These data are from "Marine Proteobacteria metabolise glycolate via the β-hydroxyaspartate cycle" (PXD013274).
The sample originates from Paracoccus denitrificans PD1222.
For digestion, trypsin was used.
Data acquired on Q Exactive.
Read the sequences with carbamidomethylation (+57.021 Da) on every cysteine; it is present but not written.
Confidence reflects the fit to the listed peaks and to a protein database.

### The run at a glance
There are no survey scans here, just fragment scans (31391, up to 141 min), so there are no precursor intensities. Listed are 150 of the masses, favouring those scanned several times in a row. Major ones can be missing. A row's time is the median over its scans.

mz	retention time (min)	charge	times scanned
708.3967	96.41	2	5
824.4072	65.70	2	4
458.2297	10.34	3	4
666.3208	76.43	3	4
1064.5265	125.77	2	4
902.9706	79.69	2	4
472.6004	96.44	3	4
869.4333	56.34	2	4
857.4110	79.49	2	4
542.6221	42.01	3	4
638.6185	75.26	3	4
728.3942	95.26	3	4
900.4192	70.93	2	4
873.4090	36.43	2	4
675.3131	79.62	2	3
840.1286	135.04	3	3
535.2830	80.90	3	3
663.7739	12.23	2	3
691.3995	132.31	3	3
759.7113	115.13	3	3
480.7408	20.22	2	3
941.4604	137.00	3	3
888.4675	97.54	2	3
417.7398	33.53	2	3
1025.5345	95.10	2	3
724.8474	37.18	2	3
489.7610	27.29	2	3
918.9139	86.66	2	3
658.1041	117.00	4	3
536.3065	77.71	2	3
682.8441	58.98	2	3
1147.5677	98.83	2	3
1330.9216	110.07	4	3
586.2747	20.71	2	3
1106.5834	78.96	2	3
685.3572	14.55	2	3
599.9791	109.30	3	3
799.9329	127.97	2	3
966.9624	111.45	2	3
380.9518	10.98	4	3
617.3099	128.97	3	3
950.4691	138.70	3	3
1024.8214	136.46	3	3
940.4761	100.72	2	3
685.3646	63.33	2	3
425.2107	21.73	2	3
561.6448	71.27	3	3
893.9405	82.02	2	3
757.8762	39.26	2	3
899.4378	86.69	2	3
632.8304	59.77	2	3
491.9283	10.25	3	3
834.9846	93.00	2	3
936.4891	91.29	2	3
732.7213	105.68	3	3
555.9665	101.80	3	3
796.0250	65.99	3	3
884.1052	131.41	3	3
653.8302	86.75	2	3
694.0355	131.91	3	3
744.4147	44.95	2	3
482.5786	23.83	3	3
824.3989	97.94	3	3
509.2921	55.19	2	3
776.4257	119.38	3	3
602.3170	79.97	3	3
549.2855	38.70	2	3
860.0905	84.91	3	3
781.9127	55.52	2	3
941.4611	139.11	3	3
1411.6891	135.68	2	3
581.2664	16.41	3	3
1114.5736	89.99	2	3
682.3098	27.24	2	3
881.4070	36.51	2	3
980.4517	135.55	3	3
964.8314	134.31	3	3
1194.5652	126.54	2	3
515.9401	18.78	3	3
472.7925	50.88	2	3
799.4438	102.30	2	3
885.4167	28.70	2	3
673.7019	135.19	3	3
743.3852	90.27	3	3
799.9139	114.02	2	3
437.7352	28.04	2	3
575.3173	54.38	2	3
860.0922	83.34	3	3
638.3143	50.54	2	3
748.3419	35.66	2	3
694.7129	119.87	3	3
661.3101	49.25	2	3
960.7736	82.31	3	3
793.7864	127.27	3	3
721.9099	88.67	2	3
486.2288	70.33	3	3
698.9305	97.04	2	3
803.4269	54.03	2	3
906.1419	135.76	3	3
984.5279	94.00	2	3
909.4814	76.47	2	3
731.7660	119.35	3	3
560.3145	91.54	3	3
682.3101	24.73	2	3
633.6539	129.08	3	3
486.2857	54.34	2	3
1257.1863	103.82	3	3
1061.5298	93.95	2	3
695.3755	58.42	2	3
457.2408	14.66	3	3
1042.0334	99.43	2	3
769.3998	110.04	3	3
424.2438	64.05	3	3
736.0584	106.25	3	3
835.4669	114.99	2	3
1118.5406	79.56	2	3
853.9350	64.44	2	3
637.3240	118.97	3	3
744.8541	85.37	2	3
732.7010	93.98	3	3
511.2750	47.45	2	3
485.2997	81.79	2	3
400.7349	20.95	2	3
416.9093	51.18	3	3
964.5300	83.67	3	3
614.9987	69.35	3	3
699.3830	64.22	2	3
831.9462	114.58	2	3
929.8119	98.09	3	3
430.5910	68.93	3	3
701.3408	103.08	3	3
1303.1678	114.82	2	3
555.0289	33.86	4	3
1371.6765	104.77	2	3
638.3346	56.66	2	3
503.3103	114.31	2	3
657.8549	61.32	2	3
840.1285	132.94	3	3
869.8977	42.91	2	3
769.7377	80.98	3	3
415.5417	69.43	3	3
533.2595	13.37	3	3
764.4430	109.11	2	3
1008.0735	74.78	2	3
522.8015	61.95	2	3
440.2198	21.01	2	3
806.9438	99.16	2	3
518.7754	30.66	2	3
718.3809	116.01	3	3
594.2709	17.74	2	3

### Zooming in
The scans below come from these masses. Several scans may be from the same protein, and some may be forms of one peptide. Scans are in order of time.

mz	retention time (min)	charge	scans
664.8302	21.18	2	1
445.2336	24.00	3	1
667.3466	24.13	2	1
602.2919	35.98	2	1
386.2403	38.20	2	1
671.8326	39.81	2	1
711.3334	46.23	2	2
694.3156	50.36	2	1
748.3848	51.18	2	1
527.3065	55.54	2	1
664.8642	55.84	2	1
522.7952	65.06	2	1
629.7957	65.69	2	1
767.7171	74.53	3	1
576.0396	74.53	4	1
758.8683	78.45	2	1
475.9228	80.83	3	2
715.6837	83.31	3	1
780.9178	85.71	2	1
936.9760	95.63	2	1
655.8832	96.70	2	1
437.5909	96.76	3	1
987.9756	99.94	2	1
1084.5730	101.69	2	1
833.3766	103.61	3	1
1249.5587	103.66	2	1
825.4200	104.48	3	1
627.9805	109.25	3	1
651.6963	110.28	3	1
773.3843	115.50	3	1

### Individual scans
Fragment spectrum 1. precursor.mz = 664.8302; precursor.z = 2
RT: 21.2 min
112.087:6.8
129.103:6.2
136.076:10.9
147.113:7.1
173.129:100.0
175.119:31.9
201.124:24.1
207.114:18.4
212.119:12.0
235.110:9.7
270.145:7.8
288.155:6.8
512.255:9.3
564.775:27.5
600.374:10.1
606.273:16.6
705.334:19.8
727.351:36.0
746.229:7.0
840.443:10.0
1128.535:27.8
Rank 1: SISSNLSQEAHR
Match confidence: 0.99
Lower-ranked matches: none
Peak identities: 175.119 y1, 512.255 y4, 727.351 y6, 840.443 y7, 1128.535 y10, 564.775 y10++, 201.124 b2, 288.155 b3, 270.145 b3-H2O, 173.129 a2, 112.087 imm(R-NH3)

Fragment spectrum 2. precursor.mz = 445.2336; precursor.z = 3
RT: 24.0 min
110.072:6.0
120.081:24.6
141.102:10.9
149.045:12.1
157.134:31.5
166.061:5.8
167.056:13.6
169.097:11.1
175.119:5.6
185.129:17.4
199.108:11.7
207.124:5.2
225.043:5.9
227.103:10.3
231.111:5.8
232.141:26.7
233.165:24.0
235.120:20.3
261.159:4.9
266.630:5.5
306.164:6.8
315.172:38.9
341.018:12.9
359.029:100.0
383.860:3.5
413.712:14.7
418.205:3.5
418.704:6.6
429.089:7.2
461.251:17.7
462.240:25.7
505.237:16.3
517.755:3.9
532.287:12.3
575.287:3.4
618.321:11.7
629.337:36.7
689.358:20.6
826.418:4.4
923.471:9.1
Rank 1: IAPEPHALSADGR
Match confidence: 0.99
Lower-ranked matches: none
Peak identities: 175.119 y1, 232.141 y2, 418.205 y4, 505.237 y5, 618.321 y6, 689.358 y7, 826.418 y8, 413.712 y8++, 923.471 y9, 462.240 y9++, 575.287 y11++, 383.860 y11+++, 185.129 b2, 517.755 y10-H2O++, 157.134 a2, 110.072 imm(H)

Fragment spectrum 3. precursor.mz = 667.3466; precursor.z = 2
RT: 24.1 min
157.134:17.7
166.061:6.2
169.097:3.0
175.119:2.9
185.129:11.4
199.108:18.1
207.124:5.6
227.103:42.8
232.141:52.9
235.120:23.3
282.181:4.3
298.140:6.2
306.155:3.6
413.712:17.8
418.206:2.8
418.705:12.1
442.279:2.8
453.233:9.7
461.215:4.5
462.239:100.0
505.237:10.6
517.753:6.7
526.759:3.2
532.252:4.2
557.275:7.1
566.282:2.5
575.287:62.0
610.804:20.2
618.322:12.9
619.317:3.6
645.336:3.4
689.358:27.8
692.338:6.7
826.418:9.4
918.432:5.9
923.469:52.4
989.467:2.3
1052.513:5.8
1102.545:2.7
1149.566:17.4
Same neutral mass as scan 2, in a different charge state and at about the same time. Recurring here: that scan's y5, y6, y7, y8, y8++, y9, y9++ and y11++.
Rank 1: IAPEPHALSADGR
Match confidence: 0.99
Lower-ranked matches: none
Peak identities: 175.119 y1, 232.141 y2, 418.206 y4, 505.237 y5, 618.322 y6, 689.358 y7, 826.418 y8, 413.712 y8++, 923.469 y9, 462.239 y9++, 1052.513 y10, 526.759 y10++, 1149.566 y11, 575.287 y11++, 610.804 y12++, 185.129 b2, 282.181 b3, 645.336 b6, 1102.545 b11, 453.233 y9-H2O++, 517.753 y10-H2O++, 566.282 y11-H2O++, 157.134 a2, 169.097 internal AP, 199.108 internal PE-CO, 207.124 internal PH-CO, 227.103 internal PE, 235.120 internal PH, 298.140 internal APE, 306.155 internal PHA, 461.215 internal PEPH, 532.252 internal PEPHA

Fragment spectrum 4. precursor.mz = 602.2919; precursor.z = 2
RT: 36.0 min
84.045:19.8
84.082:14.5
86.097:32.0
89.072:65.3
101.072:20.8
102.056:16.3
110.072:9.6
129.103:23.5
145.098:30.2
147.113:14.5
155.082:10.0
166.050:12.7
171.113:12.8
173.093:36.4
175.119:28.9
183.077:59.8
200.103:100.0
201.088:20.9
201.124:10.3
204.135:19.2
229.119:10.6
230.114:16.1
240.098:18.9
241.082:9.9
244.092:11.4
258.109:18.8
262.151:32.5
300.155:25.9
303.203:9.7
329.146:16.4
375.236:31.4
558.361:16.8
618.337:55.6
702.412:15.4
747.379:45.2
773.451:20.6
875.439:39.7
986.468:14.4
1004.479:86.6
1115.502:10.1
Rank 1: AQEQEGWLSR
Match confidence: 0.99
Lower-ranked matches: none
Peak identities: 175.119 y1, 262.151 y2, 375.236 y3, 618.337 y5, 747.379 y6, 875.439 y7, 1004.479 y8, 200.103 b2, 329.146 b3, 986.468 y8-H2O, 183.077 b2-NH3, 201.124 internal LS, 230.114 internal QE-CO, 240.098 internal QE-H2O, 258.109 internal QE, 84.045 imm(E-H2O), 86.097 imm(L/I), 101.072 imm(Q), 102.056 imm(E)

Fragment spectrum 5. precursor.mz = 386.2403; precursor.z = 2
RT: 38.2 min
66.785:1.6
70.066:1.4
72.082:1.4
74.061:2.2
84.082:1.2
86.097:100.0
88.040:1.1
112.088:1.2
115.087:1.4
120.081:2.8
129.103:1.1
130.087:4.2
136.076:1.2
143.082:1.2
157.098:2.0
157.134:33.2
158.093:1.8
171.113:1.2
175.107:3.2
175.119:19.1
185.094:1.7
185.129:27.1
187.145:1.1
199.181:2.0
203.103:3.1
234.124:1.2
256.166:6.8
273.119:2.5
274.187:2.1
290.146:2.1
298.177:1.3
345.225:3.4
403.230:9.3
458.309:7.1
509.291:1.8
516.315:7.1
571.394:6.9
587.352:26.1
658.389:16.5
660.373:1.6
Rank 1: LAALIDR
Match confidence: 0.90
Lower-ranked matches: IAALLDR - 0.10
Peak identities for the leading candidate: 175.119 y1, 290.146 y2, 403.230 y3, 516.315 y4, 587.352 y5, 658.389 y6, 185.129 b2, 256.166 b3, 158.093 y1-NH3, 273.119 y2-NH3, 157.134 a2, 115.087 internal AA-CO, 143.082 internal AA, 86.097 imm(L/I), 88.040 imm(D), 112.088 imm(R-NH3)

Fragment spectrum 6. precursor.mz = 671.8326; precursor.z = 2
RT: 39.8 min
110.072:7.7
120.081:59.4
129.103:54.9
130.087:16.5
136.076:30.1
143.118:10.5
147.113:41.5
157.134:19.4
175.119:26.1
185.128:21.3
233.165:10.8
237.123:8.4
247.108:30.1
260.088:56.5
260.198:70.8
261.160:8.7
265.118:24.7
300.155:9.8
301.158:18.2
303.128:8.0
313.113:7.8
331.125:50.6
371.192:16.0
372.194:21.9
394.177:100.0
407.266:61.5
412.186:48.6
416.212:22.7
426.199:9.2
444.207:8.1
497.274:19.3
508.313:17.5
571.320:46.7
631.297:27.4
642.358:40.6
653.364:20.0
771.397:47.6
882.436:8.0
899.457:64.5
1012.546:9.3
Rank 1: SGDALQEAPLGER
Match confidence: 0.99
Lower-ranked matches: none
Peak identities: 175.119 y1, 571.320 y5, 642.358 y6, 771.397 y7, 899.457 y8, 1012.546 y9, 260.088 b3, 331.125 b4, 444.207 b5, 882.436 y8-NH3, 313.113 b4-H2O, 426.199 b5-H2O, 303.128 a4, 416.212 a5, 300.155 internal DAL, 371.192 internal LQE

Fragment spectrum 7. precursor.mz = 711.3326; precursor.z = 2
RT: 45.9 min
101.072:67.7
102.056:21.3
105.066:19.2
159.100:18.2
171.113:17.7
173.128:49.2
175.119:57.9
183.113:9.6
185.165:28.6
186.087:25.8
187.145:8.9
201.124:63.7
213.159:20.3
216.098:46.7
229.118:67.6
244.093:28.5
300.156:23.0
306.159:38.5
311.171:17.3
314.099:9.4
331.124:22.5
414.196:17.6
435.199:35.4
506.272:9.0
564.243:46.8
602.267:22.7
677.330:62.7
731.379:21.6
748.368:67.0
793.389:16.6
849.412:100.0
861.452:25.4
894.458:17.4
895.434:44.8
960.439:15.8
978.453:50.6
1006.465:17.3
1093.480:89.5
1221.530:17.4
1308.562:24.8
Rank 1: LSQDETALEEMR
Match confidence: 0.99
Lower-ranked matches: none
Peak identities: 175.119 y1, 306.159 y2, 435.199 y3, 564.243 y4, 677.330 y5, 748.368 y6, 849.412 y7, 978.453 y8, 1093.480 y9, 1221.530 y10, 1308.562 y11, 201.124 b2, 960.439 y8-H2O, 602.267 y10-H2O++, 183.113 b2-H2O, 311.171 b3-H2O, 173.128 a2, 216.098 internal SQ, 244.093 internal QD, 331.124 internal SQD, 101.072 imm(Q), 102.056 imm(E)

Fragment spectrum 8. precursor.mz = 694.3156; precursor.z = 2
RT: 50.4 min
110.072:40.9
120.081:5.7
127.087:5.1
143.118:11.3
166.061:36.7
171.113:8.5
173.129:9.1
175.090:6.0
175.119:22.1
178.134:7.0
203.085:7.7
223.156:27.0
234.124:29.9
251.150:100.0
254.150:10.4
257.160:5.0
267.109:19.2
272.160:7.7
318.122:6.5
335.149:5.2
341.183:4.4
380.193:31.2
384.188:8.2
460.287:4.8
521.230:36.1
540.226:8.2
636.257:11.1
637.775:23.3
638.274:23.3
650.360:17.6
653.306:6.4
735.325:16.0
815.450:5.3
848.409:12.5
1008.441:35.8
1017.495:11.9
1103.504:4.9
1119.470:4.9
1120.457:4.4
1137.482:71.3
Rank 1: LHECIVDWCR
Match confidence: 0.99
Lower-ranked matches: none
Peak identities: 175.119 y1, 335.149 y2, 521.230 y3, 636.257 y4, 735.325 y5, 848.409 y6, 1008.441 y7, 1137.482 y8, 637.775 y9++, 251.150 b2, 380.193 b3, 540.226 b4, 653.306 b5, 318.122 y2-NH3, 1119.470 y8-H2O, 1120.457 y8-NH3, 223.156 a2, 267.109 internal HE, 110.072 imm(H), 638.274 y9++ iso1

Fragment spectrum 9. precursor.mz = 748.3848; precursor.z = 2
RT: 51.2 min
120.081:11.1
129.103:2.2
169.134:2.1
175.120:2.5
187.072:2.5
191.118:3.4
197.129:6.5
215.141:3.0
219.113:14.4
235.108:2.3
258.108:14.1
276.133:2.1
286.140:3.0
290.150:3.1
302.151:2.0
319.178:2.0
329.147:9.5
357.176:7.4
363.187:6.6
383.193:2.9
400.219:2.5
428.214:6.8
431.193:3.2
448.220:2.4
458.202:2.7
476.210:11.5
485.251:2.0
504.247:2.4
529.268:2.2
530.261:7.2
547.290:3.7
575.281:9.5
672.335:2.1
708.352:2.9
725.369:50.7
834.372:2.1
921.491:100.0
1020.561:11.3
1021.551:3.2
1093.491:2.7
Rank 1: FAAGEVPVPGPQNGR
Match confidence: 0.99
Lower-ranked matches: none
Peak identities: 175.120 y1, 725.369 y7, 363.187 y7++, 921.491 y9, 1020.561 y10, 219.113 b2, 290.150 b3, 476.210 b5, 575.281 b6, 672.335 b7, 458.202 b5-H2O, 191.118 a2, 448.220 a5, 547.290 a6, 169.134 internal VP-CO, 187.072 internal GE, 197.129 internal VP, 258.108 internal AGE, 286.140 internal GEV, 329.147 internal AAGE, 357.176 internal AGEV, 383.193 internal GEVP, 120.081 imm(F)

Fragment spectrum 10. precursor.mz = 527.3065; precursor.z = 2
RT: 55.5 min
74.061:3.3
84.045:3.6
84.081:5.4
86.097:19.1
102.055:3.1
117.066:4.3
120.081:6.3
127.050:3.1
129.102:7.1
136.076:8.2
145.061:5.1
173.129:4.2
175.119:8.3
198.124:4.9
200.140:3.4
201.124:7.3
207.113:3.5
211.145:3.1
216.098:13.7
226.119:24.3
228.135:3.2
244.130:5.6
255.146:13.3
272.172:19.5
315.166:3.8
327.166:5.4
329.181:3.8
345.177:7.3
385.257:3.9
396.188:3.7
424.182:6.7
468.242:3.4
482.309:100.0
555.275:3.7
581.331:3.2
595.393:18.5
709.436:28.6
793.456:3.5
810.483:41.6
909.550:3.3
Rank 1: GSVTNLPLPR
Match confidence: 0.99
Lower-ranked matches: none
Peak identities: 175.119 y1, 272.172 y2, 385.257 y3, 482.309 y4, 595.393 y5, 709.436 y6, 810.483 y7, 909.550 y8, 145.061 b2, 244.130 b3, 345.177 b4, 255.146 y2-NH3, 793.456 y7-NH3, 127.050 b2-H2O, 226.119 b3-H2O, 327.166 b4-H2O, 555.275 b6-NH3, 117.066 a2, 173.129 internal VT-CO, 200.140 internal NL-CO, 201.124 internal VT, 211.145 internal LP, 216.098 internal TN, 228.135 internal NL, 315.166 internal VTN, 329.181 internal TNL, 74.061 imm(T), 86.097 imm(L/I)

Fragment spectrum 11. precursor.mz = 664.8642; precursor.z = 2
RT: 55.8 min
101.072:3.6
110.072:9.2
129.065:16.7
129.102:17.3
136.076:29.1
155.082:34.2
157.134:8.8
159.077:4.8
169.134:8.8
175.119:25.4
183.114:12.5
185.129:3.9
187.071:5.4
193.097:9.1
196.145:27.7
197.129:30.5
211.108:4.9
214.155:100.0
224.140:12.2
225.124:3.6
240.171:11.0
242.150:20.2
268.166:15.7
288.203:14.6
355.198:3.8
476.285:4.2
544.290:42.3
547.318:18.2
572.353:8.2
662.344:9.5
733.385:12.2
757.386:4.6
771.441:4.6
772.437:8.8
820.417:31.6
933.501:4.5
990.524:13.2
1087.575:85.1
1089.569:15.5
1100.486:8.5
Rank 1: QIPGLSADATISR
Match confidence: 0.99
Lower-ranked matches: none
Peak identities: 175.119 y1, 476.285 y4, 547.318 y5, 662.344 y6, 733.385 y7, 820.417 y8, 933.501 y9, 990.524 y10, 1087.575 y11, 544.290 y11++, 242.150 b2, 224.140 b2-H2O, 225.124 b2-NH3, 101.072 a1, 214.155 a2, 155.082 internal PG, 159.077 internal SA, 187.071 internal AD, 268.166 internal IPG, 355.198 internal PGLS

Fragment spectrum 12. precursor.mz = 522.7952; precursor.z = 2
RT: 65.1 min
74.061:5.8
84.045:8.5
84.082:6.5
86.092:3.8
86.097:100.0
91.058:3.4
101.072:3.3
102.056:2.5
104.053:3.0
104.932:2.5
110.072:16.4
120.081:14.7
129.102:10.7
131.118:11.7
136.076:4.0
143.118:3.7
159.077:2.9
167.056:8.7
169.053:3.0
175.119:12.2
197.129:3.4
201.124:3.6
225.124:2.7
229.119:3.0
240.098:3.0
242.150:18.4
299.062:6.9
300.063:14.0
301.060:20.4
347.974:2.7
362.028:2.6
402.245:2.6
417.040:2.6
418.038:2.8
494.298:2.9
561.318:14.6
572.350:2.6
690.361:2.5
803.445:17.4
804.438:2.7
Rank 1: LQLEPFAAR
Match confidence: 0.70
Lower-ranked matches: none
Peak identities: 175.119 y1, 561.318 y5, 690.361 y6, 803.445 y7, 242.150 b2, 225.124 b2-NH3, 84.045 imm(E-H2O), 86.097 imm(L/I), 101.072 imm(Q), 102.056 imm(E), 120.081 imm(F)

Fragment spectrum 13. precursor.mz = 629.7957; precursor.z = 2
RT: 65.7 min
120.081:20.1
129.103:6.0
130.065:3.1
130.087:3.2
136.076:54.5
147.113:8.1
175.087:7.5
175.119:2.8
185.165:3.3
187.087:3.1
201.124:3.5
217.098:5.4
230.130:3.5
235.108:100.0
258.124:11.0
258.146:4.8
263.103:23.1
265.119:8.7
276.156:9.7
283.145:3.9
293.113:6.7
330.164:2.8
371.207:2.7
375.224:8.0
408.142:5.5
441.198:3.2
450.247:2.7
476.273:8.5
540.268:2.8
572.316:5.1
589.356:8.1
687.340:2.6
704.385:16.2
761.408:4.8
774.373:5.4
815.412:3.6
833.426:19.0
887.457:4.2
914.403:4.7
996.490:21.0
Rank 1: DFYEDLTVEK
Match confidence: 0.99
Lower-ranked matches: none
Peak identities: 147.113 y1, 276.156 y2, 375.224 y3, 476.273 y4, 589.356 y5, 704.385 y6, 833.426 y7, 996.490 y8, 263.103 b2, 129.103 y1-H2O, 130.087 y1-NH3, 258.146 y2-H2O, 815.412 y7-H2O, 235.108 a2, 201.124 internal TV, 265.119 internal YE-CO, 293.113 internal YE, 330.164 internal DLT, 408.142 internal YED, 120.081 imm(F), 136.076 imm(Y)

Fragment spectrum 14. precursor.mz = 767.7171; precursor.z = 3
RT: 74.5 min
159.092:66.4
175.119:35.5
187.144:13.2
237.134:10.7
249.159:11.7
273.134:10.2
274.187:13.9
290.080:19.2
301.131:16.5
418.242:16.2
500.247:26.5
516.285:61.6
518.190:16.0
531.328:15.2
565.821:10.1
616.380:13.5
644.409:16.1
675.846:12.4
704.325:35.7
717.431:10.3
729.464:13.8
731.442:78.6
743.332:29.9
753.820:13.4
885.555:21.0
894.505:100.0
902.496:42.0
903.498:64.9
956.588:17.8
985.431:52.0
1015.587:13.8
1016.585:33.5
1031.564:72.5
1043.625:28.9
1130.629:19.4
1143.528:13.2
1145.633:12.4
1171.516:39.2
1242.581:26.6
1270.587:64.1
Rank 1: RVEDQDGAGGWVHYSLLSGVR
Match confidence: 0.99
Lower-ranked matches: none
Peak identities: 175.119 y1, 274.187 y2, 418.242 y4, 531.328 y5, 644.409 y6, 731.442 y7, 894.505 y8, 1031.564 y9, 516.285 y9++, 1130.629 y10, 565.821 y10++, 500.247 b4, 743.332 b6, 985.431 b10, 1171.516 b11, 1270.587 b12, 704.325 b13++, 1242.581 a12, 237.134 internal VH, 273.134 internal HY-CO, 301.131 internal HY, 159.092 imm(W)

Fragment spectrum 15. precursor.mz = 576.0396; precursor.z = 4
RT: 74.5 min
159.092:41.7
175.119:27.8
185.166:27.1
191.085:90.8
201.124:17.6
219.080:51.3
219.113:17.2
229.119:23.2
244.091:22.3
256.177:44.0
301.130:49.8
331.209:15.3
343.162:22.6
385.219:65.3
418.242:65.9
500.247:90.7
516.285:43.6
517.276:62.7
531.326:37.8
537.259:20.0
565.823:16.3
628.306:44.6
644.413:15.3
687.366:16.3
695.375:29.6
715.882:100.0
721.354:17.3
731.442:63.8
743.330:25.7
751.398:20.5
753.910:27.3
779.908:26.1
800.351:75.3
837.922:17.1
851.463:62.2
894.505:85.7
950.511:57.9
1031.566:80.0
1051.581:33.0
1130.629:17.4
Same neutral mass as scan 14, in a different charge state and at about the same time. Shared peaks include scan 14's y5, y6, y7, y8, y9, y9++, y10 and y10++.
Rank 1: RVEDQDGAGGWVHYSLLSGVR
Match confidence: 0.99
Lower-ranked matches: none
Peak identities: 175.119 y1, 331.209 y3, 418.242 y4, 531.326 y5, 644.413 y6, 731.442 y7, 894.505 y8, 1031.566 y9, 516.285 y9++, 1130.629 y10, 565.823 y10++, 687.366 y12++, 715.882 y13++, 751.398 y14++, 779.908 y15++, 256.177 b2, 385.219 b3, 500.247 b4, 628.306 b5, 743.330 b6, 800.351 b7, 201.124 internal SL, 229.119 internal VE, 244.091 internal DQ, 301.130 internal HY, 159.092 imm(W)

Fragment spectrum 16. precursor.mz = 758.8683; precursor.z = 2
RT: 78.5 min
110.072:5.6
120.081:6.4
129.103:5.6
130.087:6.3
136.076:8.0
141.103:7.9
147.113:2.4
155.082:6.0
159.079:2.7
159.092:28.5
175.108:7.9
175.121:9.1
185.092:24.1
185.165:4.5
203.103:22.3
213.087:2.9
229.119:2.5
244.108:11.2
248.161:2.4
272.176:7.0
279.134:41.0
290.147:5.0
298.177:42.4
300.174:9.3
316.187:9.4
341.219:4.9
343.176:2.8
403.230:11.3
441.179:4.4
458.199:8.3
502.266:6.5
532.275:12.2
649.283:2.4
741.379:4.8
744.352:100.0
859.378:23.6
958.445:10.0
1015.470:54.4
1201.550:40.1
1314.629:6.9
Rank 1: TTIWGVDPDEIRD
Match confidence: 0.99
Lower-ranked matches: none
Peak identities: 290.147 y2, 403.230 y3, 532.275 y4, 744.352 y6, 859.378 y7, 958.445 y8, 1015.470 y9, 1201.550 y10, 1314.629 y11, 203.103 b2, 316.187 b3, 502.266 b4, 185.092 b2-H2O, 298.177 b3-H2O, 175.108 a2, 213.087 internal DP, 244.108 internal WG, 272.176 internal IW-CO, 300.174 internal IW, 343.176 internal WGV, 159.092 imm(W)

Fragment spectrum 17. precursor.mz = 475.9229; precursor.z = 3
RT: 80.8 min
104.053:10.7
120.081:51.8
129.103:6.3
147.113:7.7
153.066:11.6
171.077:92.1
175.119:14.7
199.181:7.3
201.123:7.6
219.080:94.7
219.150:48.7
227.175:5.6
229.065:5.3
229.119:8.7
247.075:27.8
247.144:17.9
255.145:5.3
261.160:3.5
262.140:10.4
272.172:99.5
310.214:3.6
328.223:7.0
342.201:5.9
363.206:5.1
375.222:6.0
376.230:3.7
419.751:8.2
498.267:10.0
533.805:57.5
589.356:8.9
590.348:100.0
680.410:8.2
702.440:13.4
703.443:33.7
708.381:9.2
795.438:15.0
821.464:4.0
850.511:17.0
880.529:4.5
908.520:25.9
Rank 1: DMLDLLARPEPR
Match confidence: 0.99
Lower-ranked matches: none
Peak identities: 175.119 y1, 272.172 y2, 498.267 y4, 363.206 y6++, 419.751 y7++, 533.805 y9++, 590.348 y10++, 247.075 b2, 255.145 y2-NH3, 708.381 y6-NH3, 821.464 y7-NH3, 229.065 b2-H2O, 219.080 a2, 199.181 internal LL-CO, 201.123 internal LD-CO, 227.175 internal LL, 229.119 internal LD, 342.201 internal LDL, 104.053 imm(M)

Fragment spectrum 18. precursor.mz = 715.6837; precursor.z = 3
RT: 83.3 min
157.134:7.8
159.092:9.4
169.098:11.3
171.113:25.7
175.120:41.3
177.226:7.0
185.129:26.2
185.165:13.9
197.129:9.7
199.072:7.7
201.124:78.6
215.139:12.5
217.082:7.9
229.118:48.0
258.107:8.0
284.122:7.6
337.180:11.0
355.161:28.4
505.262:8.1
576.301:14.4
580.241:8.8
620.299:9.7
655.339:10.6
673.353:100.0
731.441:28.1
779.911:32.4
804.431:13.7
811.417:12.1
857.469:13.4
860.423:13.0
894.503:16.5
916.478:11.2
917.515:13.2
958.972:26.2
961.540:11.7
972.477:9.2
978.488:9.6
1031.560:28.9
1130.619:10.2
Against scan 15, the neutral mass is about 156.10 Da lighter. Recurring here: that scan's y1, y7, y8, y9, y10 and y15++. Shifted by that mass: scan 15's b3 to 229.118 (b2 here).
Rank 1: VEDQDGAGGWVHYSLLSGVR
Match confidence: 0.90
Lower-ranked matches: none
Peak identities: 175.120 y1, 731.441 y7, 894.503 y8, 1031.560 y9, 1130.619 y10, 779.911 y15++, 958.972 y18++, 229.118 b2, 201.124 a2, 159.092 imm(W)

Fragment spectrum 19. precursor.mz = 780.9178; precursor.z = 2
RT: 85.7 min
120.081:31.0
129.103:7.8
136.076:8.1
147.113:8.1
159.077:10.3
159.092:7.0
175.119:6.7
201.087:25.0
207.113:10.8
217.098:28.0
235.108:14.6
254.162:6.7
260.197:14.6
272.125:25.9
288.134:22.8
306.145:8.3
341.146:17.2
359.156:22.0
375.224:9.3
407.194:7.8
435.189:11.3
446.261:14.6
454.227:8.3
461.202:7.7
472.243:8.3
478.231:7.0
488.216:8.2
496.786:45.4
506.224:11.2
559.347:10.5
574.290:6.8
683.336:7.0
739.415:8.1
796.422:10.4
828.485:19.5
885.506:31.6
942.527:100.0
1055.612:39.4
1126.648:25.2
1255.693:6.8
Rank 1: FSAEALGGPTALADLK
Match confidence: 0.99
Lower-ranked matches: none
Peak identities: 147.113 y1, 260.197 y2, 375.224 y3, 446.261 y4, 559.347 y5, 828.485 y8, 885.506 y9, 942.527 y10, 1055.612 y11, 1126.648 y12, 1255.693 y13, 235.108 b2, 306.145 b3, 435.189 b4, 506.224 b5, 129.103 y1-H2O, 217.098 b2-H2O, 288.134 b3-H2O, 488.216 b5-H2O, 207.113 a2, 407.194 a4, 478.231 a5, 159.077 internal SA, 201.087 internal AE, 272.125 internal AEA, 359.156 internal SAEA, 120.081 imm(F)

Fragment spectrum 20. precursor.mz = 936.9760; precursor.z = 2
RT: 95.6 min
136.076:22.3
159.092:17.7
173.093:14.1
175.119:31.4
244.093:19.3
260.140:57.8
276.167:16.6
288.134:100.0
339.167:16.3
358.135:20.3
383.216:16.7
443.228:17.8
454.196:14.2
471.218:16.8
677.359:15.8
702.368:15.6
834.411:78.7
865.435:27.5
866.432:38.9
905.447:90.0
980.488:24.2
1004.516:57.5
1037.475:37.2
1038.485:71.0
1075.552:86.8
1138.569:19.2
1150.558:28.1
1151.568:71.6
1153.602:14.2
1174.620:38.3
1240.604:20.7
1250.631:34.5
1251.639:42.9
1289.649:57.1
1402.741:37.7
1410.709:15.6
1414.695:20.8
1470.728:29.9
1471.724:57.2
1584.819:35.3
Rank 1: DQGGLLDVAVAPNFAETR
Match confidence: 0.99
Lower-ranked matches: none
Peak identities: 175.119 y1, 276.167 y2, 834.411 y7, 905.447 y8, 1004.516 y9, 1075.552 y10, 1174.620 y11, 1289.649 y12, 1402.741 y13, 244.093 b2, 358.135 b4, 471.218 b5, 1250.631 b13, 454.196 b5-NH3, 443.228 a5, 1251.639 b13 iso1

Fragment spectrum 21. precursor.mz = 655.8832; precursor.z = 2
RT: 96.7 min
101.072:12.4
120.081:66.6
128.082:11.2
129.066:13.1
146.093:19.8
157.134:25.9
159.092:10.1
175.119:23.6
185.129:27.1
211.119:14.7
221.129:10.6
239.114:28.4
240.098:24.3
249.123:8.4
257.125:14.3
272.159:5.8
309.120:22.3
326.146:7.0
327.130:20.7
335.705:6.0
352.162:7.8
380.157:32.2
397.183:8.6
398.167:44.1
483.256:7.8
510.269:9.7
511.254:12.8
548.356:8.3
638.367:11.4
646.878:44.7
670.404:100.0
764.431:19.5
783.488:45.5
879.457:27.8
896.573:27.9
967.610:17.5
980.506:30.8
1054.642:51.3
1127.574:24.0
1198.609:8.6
Rank 1: QQSAIIPVLWR
Match confidence: 0.99
Lower-ranked matches: none
Peak identities: 175.119 y1, 670.404 y5, 335.705 y5++, 783.488 y6, 896.573 y7, 967.610 y8, 1054.642 y9, 257.125 b2, 239.114 b2-H2O, 240.098 b2-NH3, 326.146 b3-H2O, 327.130 b3-NH3, 397.183 b4-H2O, 398.167 b4-NH3, 510.269 b5-H2O, 511.254 b5-NH3, 101.072 a1, 646.878 precursor-H2O++, 157.134 internal AI-CO, 185.129 internal AI, 272.159 internal SAI, 159.092 imm(W)

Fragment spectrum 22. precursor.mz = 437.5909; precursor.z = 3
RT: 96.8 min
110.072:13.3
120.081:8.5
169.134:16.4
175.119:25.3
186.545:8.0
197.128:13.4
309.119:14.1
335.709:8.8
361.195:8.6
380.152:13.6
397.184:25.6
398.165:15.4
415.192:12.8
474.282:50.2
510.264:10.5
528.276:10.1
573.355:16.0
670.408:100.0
Same neutral mass as scan 21, at another charge and at about the same time. Recurring here: scan 21's y1, y5 and y5++.
Rank 1: QQSAIIPVLWR
Match confidence: 0.99
Lower-ranked matches: none
Peak identities: 175.119 y1, 361.195 y2, 474.282 y3, 573.355 y4, 670.408 y5, 335.709 y5++, 415.192 b4, 528.276 b5, 397.184 b4-H2O, 398.165 b4-NH3, 510.264 b5-H2O, 169.134 internal PV-CO, 197.128 internal PV

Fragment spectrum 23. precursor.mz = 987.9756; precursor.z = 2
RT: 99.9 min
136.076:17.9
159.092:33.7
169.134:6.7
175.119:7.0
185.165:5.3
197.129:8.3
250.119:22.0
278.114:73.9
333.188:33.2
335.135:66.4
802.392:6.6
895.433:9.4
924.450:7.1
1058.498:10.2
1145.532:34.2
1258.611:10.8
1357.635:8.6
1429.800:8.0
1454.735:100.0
Rank 1: NYGWPVISYGLNYDGTR
Match confidence: 0.99
Lower-ranked matches: none
Peak identities: 175.119 y1, 333.188 y3, 895.433 y8, 1058.498 y9, 1145.532 y10, 1258.611 y11, 1454.735 y13, 278.114 b2, 335.135 b3, 250.119 a2, 169.134 internal PV-CO, 197.129 internal PV, 136.076 imm(Y), 159.092 imm(W)

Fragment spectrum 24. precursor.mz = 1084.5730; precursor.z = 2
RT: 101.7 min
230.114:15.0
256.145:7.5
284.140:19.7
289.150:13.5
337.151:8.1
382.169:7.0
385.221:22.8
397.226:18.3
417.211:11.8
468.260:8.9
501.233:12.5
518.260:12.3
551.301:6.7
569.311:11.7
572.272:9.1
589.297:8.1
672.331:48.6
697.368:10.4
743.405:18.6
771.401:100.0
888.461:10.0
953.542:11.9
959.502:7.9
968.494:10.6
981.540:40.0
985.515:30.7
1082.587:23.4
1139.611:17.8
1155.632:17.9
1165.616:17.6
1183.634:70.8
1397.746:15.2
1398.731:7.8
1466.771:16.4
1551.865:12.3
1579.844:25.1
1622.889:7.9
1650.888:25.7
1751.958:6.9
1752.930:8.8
Rank 1: RIDGTEVPITTPWLATQNGV
Match confidence: 0.99
Lower-ranked matches: none
Peak identities: 289.150 y3, 417.211 y4, 518.260 y5, 589.297 y6, 888.461 y8, 985.515 y9, 1397.746 y13, 385.221 b3, 672.331 b6, 771.401 b7, 981.540 b9, 1082.587 b10, 1183.634 b11, 1466.771 b13, 1579.844 b14, 1650.888 b15, 501.233 y5-NH3, 572.272 y6-NH3, 968.494 y9-NH3, 1165.616 b11-H2O, 743.405 a7, 953.542 a9, 1551.865 a14, 1622.889 a15, 230.114 internal TQ, 256.145 internal PW-CO, 284.140 internal PW, 397.226 internal PWL, 468.260 internal PWLA, 569.311 internal PWLAT, 697.368 internal PWLATQ

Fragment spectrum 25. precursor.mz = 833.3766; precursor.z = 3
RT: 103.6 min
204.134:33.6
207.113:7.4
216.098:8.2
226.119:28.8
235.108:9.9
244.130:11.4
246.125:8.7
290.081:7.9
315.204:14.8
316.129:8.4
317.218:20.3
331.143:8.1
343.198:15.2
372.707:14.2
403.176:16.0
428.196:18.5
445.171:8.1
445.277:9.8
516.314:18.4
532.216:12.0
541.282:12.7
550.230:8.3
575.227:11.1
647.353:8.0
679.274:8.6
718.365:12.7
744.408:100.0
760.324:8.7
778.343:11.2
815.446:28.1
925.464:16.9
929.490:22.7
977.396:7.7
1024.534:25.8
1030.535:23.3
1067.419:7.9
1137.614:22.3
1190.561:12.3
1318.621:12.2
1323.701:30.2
Rank 1: FSWEEVECLGACTNAPMAQIGK
Match confidence: 0.99
Lower-ranked matches: none
Peak identities: 204.134 y2, 317.218 y3, 445.277 y4, 516.314 y5, 647.353 y6, 744.408 y7, 372.707 y7++, 815.446 y8, 929.490 y9, 1030.535 y10, 1190.561 y11, 1318.621 y13, 235.108 b2, 550.230 b4, 679.274 b5, 778.343 b6, 1067.419 b8, 403.176 b3-H2O, 532.216 b4-H2O, 760.324 b6-H2O, 207.113 a2, 216.098 internal TN, 290.081 internal EC, 316.129 internal WE, 331.143 internal CLG, 428.196 internal PMAQ, 445.171 internal WEE, 541.282 internal PMAQI
Likely interfering peptide: ATAVWLVDNTTLSFK [z=2] - 244.130 b3, 343.198 b4, 925.464 y8, 1024.534 y9, 1137.614 y10, 1323.701 y11

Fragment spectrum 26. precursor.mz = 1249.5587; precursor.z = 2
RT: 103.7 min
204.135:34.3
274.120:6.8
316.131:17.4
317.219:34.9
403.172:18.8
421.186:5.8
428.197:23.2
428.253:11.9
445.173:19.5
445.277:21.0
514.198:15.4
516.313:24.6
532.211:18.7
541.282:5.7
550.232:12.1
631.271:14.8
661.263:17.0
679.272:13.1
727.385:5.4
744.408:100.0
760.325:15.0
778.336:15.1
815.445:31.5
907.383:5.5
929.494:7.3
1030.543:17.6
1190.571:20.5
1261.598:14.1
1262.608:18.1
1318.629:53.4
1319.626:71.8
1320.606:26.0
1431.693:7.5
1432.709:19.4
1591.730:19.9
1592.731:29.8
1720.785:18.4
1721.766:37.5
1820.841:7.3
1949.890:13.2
The same neutral mass as scan 25, in a different charge state and at about the same time. Recurring here: scan 25's y4, y5, y7, y8, y9, y10, y11 and y13.
Rank 1: FSWEEVECLGACTNAPMAQIGK
Match confidence: 0.99
Lower-ranked matches: none
Peak identities: 204.135 y2, 317.219 y3, 445.277 y4, 516.313 y5, 744.408 y7, 815.445 y8, 929.494 y9, 1030.543 y10, 1190.571 y11, 1261.598 y12, 1318.629 y13, 1431.693 y14, 1591.730 y15, 1720.785 y16, 421.186 b3, 550.232 b4, 679.272 b5, 778.336 b6, 907.383 b7, 428.253 y4-NH3, 727.385 y7-NH3, 403.172 b3-H2O, 532.211 b4-H2O, 661.263 b5-H2O, 760.325 b6-H2O, 274.120 internal SW, 316.131 internal WE, 428.197 internal PMAQ, 445.173 internal WEE, 541.282 internal PMAQI, 1262.608 y12 iso1, 1319.626 y13 iso1, 1592.731 y15 iso1

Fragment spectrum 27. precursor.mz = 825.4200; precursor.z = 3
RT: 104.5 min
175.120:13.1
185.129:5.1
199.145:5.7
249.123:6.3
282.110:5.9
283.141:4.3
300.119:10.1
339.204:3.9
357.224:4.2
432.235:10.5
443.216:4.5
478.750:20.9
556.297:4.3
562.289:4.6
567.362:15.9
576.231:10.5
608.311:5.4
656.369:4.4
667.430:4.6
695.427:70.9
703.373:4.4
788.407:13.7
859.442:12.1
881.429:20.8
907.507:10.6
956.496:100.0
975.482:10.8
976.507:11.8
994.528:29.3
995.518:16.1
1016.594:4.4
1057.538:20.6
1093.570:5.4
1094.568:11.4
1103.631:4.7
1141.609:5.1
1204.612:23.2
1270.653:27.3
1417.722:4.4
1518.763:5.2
Rank 1: RLSPIQPDSFEFTPANLEWAR
Match confidence: 0.99
Lower-ranked matches: none
Peak identities: 175.120 y1, 432.235 y3, 788.407 y6, 859.442 y7, 956.496 y8, 478.750 y8++, 1057.538 y9, 1204.612 y10, 357.224 b3, 567.362 b5, 695.427 b6, 907.507 b8, 994.528 b9, 1141.609 b10, 1270.653 b11, 1417.722 b12, 1518.763 b13, 881.429 y15-H2O++, 339.204 b6-H2O++, 976.507 b9-H2O, 667.430 a6, 249.123 internal FT, 282.110 internal PDS-H2O, 283.141 internal PAN, 300.119 internal PDS, 576.231 internal PDSFE

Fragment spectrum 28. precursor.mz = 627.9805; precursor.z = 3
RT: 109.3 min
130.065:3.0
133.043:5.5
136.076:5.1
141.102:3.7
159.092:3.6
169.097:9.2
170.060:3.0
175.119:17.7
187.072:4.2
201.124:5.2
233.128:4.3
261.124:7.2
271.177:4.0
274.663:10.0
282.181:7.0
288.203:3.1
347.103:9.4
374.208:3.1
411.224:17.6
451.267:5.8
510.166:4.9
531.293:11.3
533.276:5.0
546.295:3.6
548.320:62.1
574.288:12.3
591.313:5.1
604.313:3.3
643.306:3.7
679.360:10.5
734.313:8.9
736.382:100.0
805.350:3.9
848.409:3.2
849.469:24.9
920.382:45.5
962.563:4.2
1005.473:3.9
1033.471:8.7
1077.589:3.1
Rank 1: PAIEYCADLLGMPYIR
Match confidence: 0.99
Lower-ranked matches: none
Peak identities: 175.119 y1, 288.203 y2, 451.267 y3, 548.320 y4, 274.663 y4++, 679.360 y5, 736.382 y6, 849.469 y7, 169.097 b2, 282.181 b3, 411.224 b4, 574.288 b5, 734.313 b6, 805.350 b7, 920.382 b8, 1033.471 b9, 271.177 y2-NH3, 531.293 y4-NH3, 848.409 y14-H2O++, 141.102 a2, 546.295 a5, 1005.473 a9, 187.072 internal AD, 233.128 internal PY-CO, 261.124 internal PY, 347.103 internal CAD, 374.208 internal PYI, 510.166 internal YCAD, 133.043 imm(C(cam)), 136.076 imm(Y)

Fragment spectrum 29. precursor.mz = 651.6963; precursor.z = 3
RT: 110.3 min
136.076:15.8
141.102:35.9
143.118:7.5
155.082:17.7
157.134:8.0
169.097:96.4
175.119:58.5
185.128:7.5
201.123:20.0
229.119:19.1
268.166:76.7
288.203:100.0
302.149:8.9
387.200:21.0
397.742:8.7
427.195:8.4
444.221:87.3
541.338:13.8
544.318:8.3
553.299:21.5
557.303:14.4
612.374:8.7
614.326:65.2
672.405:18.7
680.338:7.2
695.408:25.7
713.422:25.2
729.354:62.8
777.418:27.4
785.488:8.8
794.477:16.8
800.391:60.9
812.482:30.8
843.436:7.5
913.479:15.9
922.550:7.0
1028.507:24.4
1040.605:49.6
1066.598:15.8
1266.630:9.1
Rank 1: KAEIVATVLDLADGIGPDR
Match confidence: 0.99
Lower-ranked matches: none
Peak identities: 175.119 y1, 387.200 y3, 444.221 y4, 557.303 y5, 614.326 y6, 729.354 y7, 800.391 y8, 913.479 y9, 1028.507 y10, 541.338 b5, 612.374 b6, 713.422 b7, 812.482 b8, 1040.605 b10, 427.195 y4-NH3, 695.408 b7-H2O, 794.477 b8-H2O, 397.742 b8-H2O++, 155.082 internal GP, 157.134 internal LA-CO, 185.128 internal LA, 201.123 internal TV, 229.119 internal LD, 268.166 internal IGP

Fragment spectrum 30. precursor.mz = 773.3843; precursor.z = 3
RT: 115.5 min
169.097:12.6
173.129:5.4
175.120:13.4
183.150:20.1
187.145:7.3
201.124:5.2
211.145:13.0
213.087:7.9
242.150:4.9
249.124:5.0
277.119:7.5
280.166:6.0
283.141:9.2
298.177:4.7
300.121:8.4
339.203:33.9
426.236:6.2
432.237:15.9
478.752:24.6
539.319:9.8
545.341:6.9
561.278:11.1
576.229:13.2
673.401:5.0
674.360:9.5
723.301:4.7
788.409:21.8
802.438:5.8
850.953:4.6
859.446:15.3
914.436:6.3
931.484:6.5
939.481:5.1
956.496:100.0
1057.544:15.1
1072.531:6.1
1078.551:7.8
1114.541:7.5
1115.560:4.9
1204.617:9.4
Against scan 27, this peptide measures about 156.11 Da lighter. Recurring here: scan 27's y1, y3, y6, y7, y8, y8++, y9 and y10. Moved by the same mass: scan 27's b3 to 201.124 (b2 here), b6 to 539.319 (b5 here), b11 to 1114.541 (b10 here).
Rank 1: LSPIQPDSFEFTPANLEWAR
Match confidence: 0.99
Lower-ranked matches: none
Peak identities: 175.120 y1, 432.237 y3, 561.278 y4, 674.360 y5, 788.409 y6, 859.446 y7, 956.496 y8, 478.752 y8++, 1057.544 y9, 1204.617 y10, 201.124 b2, 298.177 b3, 539.319 b5, 1114.541 b10, 939.481 y8-NH3, 280.166 b3-H2O, 173.129 a2, 169.097 internal PA, 183.150 internal PI-CO, 211.145 internal PI, 213.087 internal PD, 242.150 internal IQ, 249.124 internal FT, 277.119 internal FE, 283.141 internal PAN, 300.121 internal PDS, 339.203 internal PIQ, 426.236 internal SPIQ, 576.229 internal PDSFE, 723.301 internal PDSFEF

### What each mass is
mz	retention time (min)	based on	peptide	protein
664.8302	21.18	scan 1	SISSNLSQEAHR	Transcriptional regulator, GntR family (A1B7K9)
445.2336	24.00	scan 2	IAPEPHALSADGR	nqo2
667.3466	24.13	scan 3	IAPEPHALSADGR	nqo2
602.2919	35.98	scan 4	AQEQEGWLSR	nqo2
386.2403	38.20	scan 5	LAALIDR	nqo2
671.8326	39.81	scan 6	SGDALQEAPLGER	Transcriptional regulator, GntR family (A1B7K9)
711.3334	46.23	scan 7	LSQDETALEEMR	Glucose sorbosone dehydrogenase (A1BB94)
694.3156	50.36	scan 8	LHECIVDWCR	SH3-like domain-containing protein (A1B3E1)
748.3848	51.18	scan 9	FAAGEVPVPGPQNGR	nqo2
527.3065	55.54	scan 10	GSVTNLPLPR	SH3-like domain-containing protein (A1B3E1)
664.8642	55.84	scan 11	QIPGLSADATISR	SH3-like domain-containing protein (A1B3E1)
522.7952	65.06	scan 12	LQLEPFAAR (uncertain)	Transcriptional regulator, GntR family (A1B7K9), if the peptide is right
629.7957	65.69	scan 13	DFYEDLTVEK	nqo2
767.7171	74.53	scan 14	RVEDQDGAGGWVHYSLLSGVR	SH3-like domain-containing protein (A1B3E1)
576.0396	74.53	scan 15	RVEDQDGAGGWVHYSLLSGVR	SH3-like domain-containing protein (A1B3E1)
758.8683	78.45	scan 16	TTIWGVDPDEIRD	SH3-like domain-containing protein (A1B3E1)
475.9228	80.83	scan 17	DMLDLLARPEPR	SH3-like domain-containing protein (A1B3E1)
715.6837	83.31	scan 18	VEDQDGAGGWVHYSLLSGVR	SH3-like domain-containing protein (A1B3E1)
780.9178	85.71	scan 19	FSAEALGGPTALADLK	nqo2
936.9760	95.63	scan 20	DQGGLLDVAVAPNFAETR	Glucose sorbosone dehydrogenase (A1BB94)
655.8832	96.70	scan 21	QQSAIIPVLWR	nqo2
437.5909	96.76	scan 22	QQSAIIPVLWR	nqo2
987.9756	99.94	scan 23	NYGWPVISYGLNYDGTR	Glucose sorbosone dehydrogenase (A1BB94)
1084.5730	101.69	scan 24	RIDGTEVPITTPWLATQNGV	nqo2
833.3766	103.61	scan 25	FSWEEVECLGACTNAPMAQIGK	nqo2
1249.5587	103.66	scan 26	FSWEEVECLGACTNAPMAQIGK	nqo2
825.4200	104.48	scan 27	RLSPIQPDSFEFTPANLEWAR	nqo2
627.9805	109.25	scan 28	PAIEYCADLLGMPYIR	nqo2
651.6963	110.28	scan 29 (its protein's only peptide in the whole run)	KAEIVATVLDLADGIGPDR	Transcriptional regulator, TetR family (A1B786) (rests on one peptide)
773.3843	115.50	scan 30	LSPIQPDSFEFTPANLEWAR	nqo2

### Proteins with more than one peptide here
- Scans 1 and 6: 2 peptides of Transcriptional regulator, GntR family (Pden_3432, A1B7K9). These scans cover residues 2-13 and 26-38 of its 216 residues. Scan 12 may belong here too.
- Scans 2, 3, 4, 5, 9, 13, 19, 21, 22, 24, 25, 26, 27, 28 and 30: 12 peptides of NADH-quinone oxidoreductase chain 2 (nqo2, P29914). These scans cover residues 4-24, 35-71, 117-199 and 220-239 of its 239 residues.
- Scans 7, 20 and 23: 3 peptides of Glucose sorbosone dehydrogenase (Pden_4727, A1BB94). These scans cover residues 109-126, 150-161 and 279-295 of its 403 residues.
- Scans 8, 10, 11, 14, 15, 16, 17 and 18: 7 peptides of SH3-like domain-containing protein (Pden_1942, A1B3E1). These scans cover residues 38-50, 61-70, 113-133, 140-151, 166-175 and 188-200 of its 200 residues.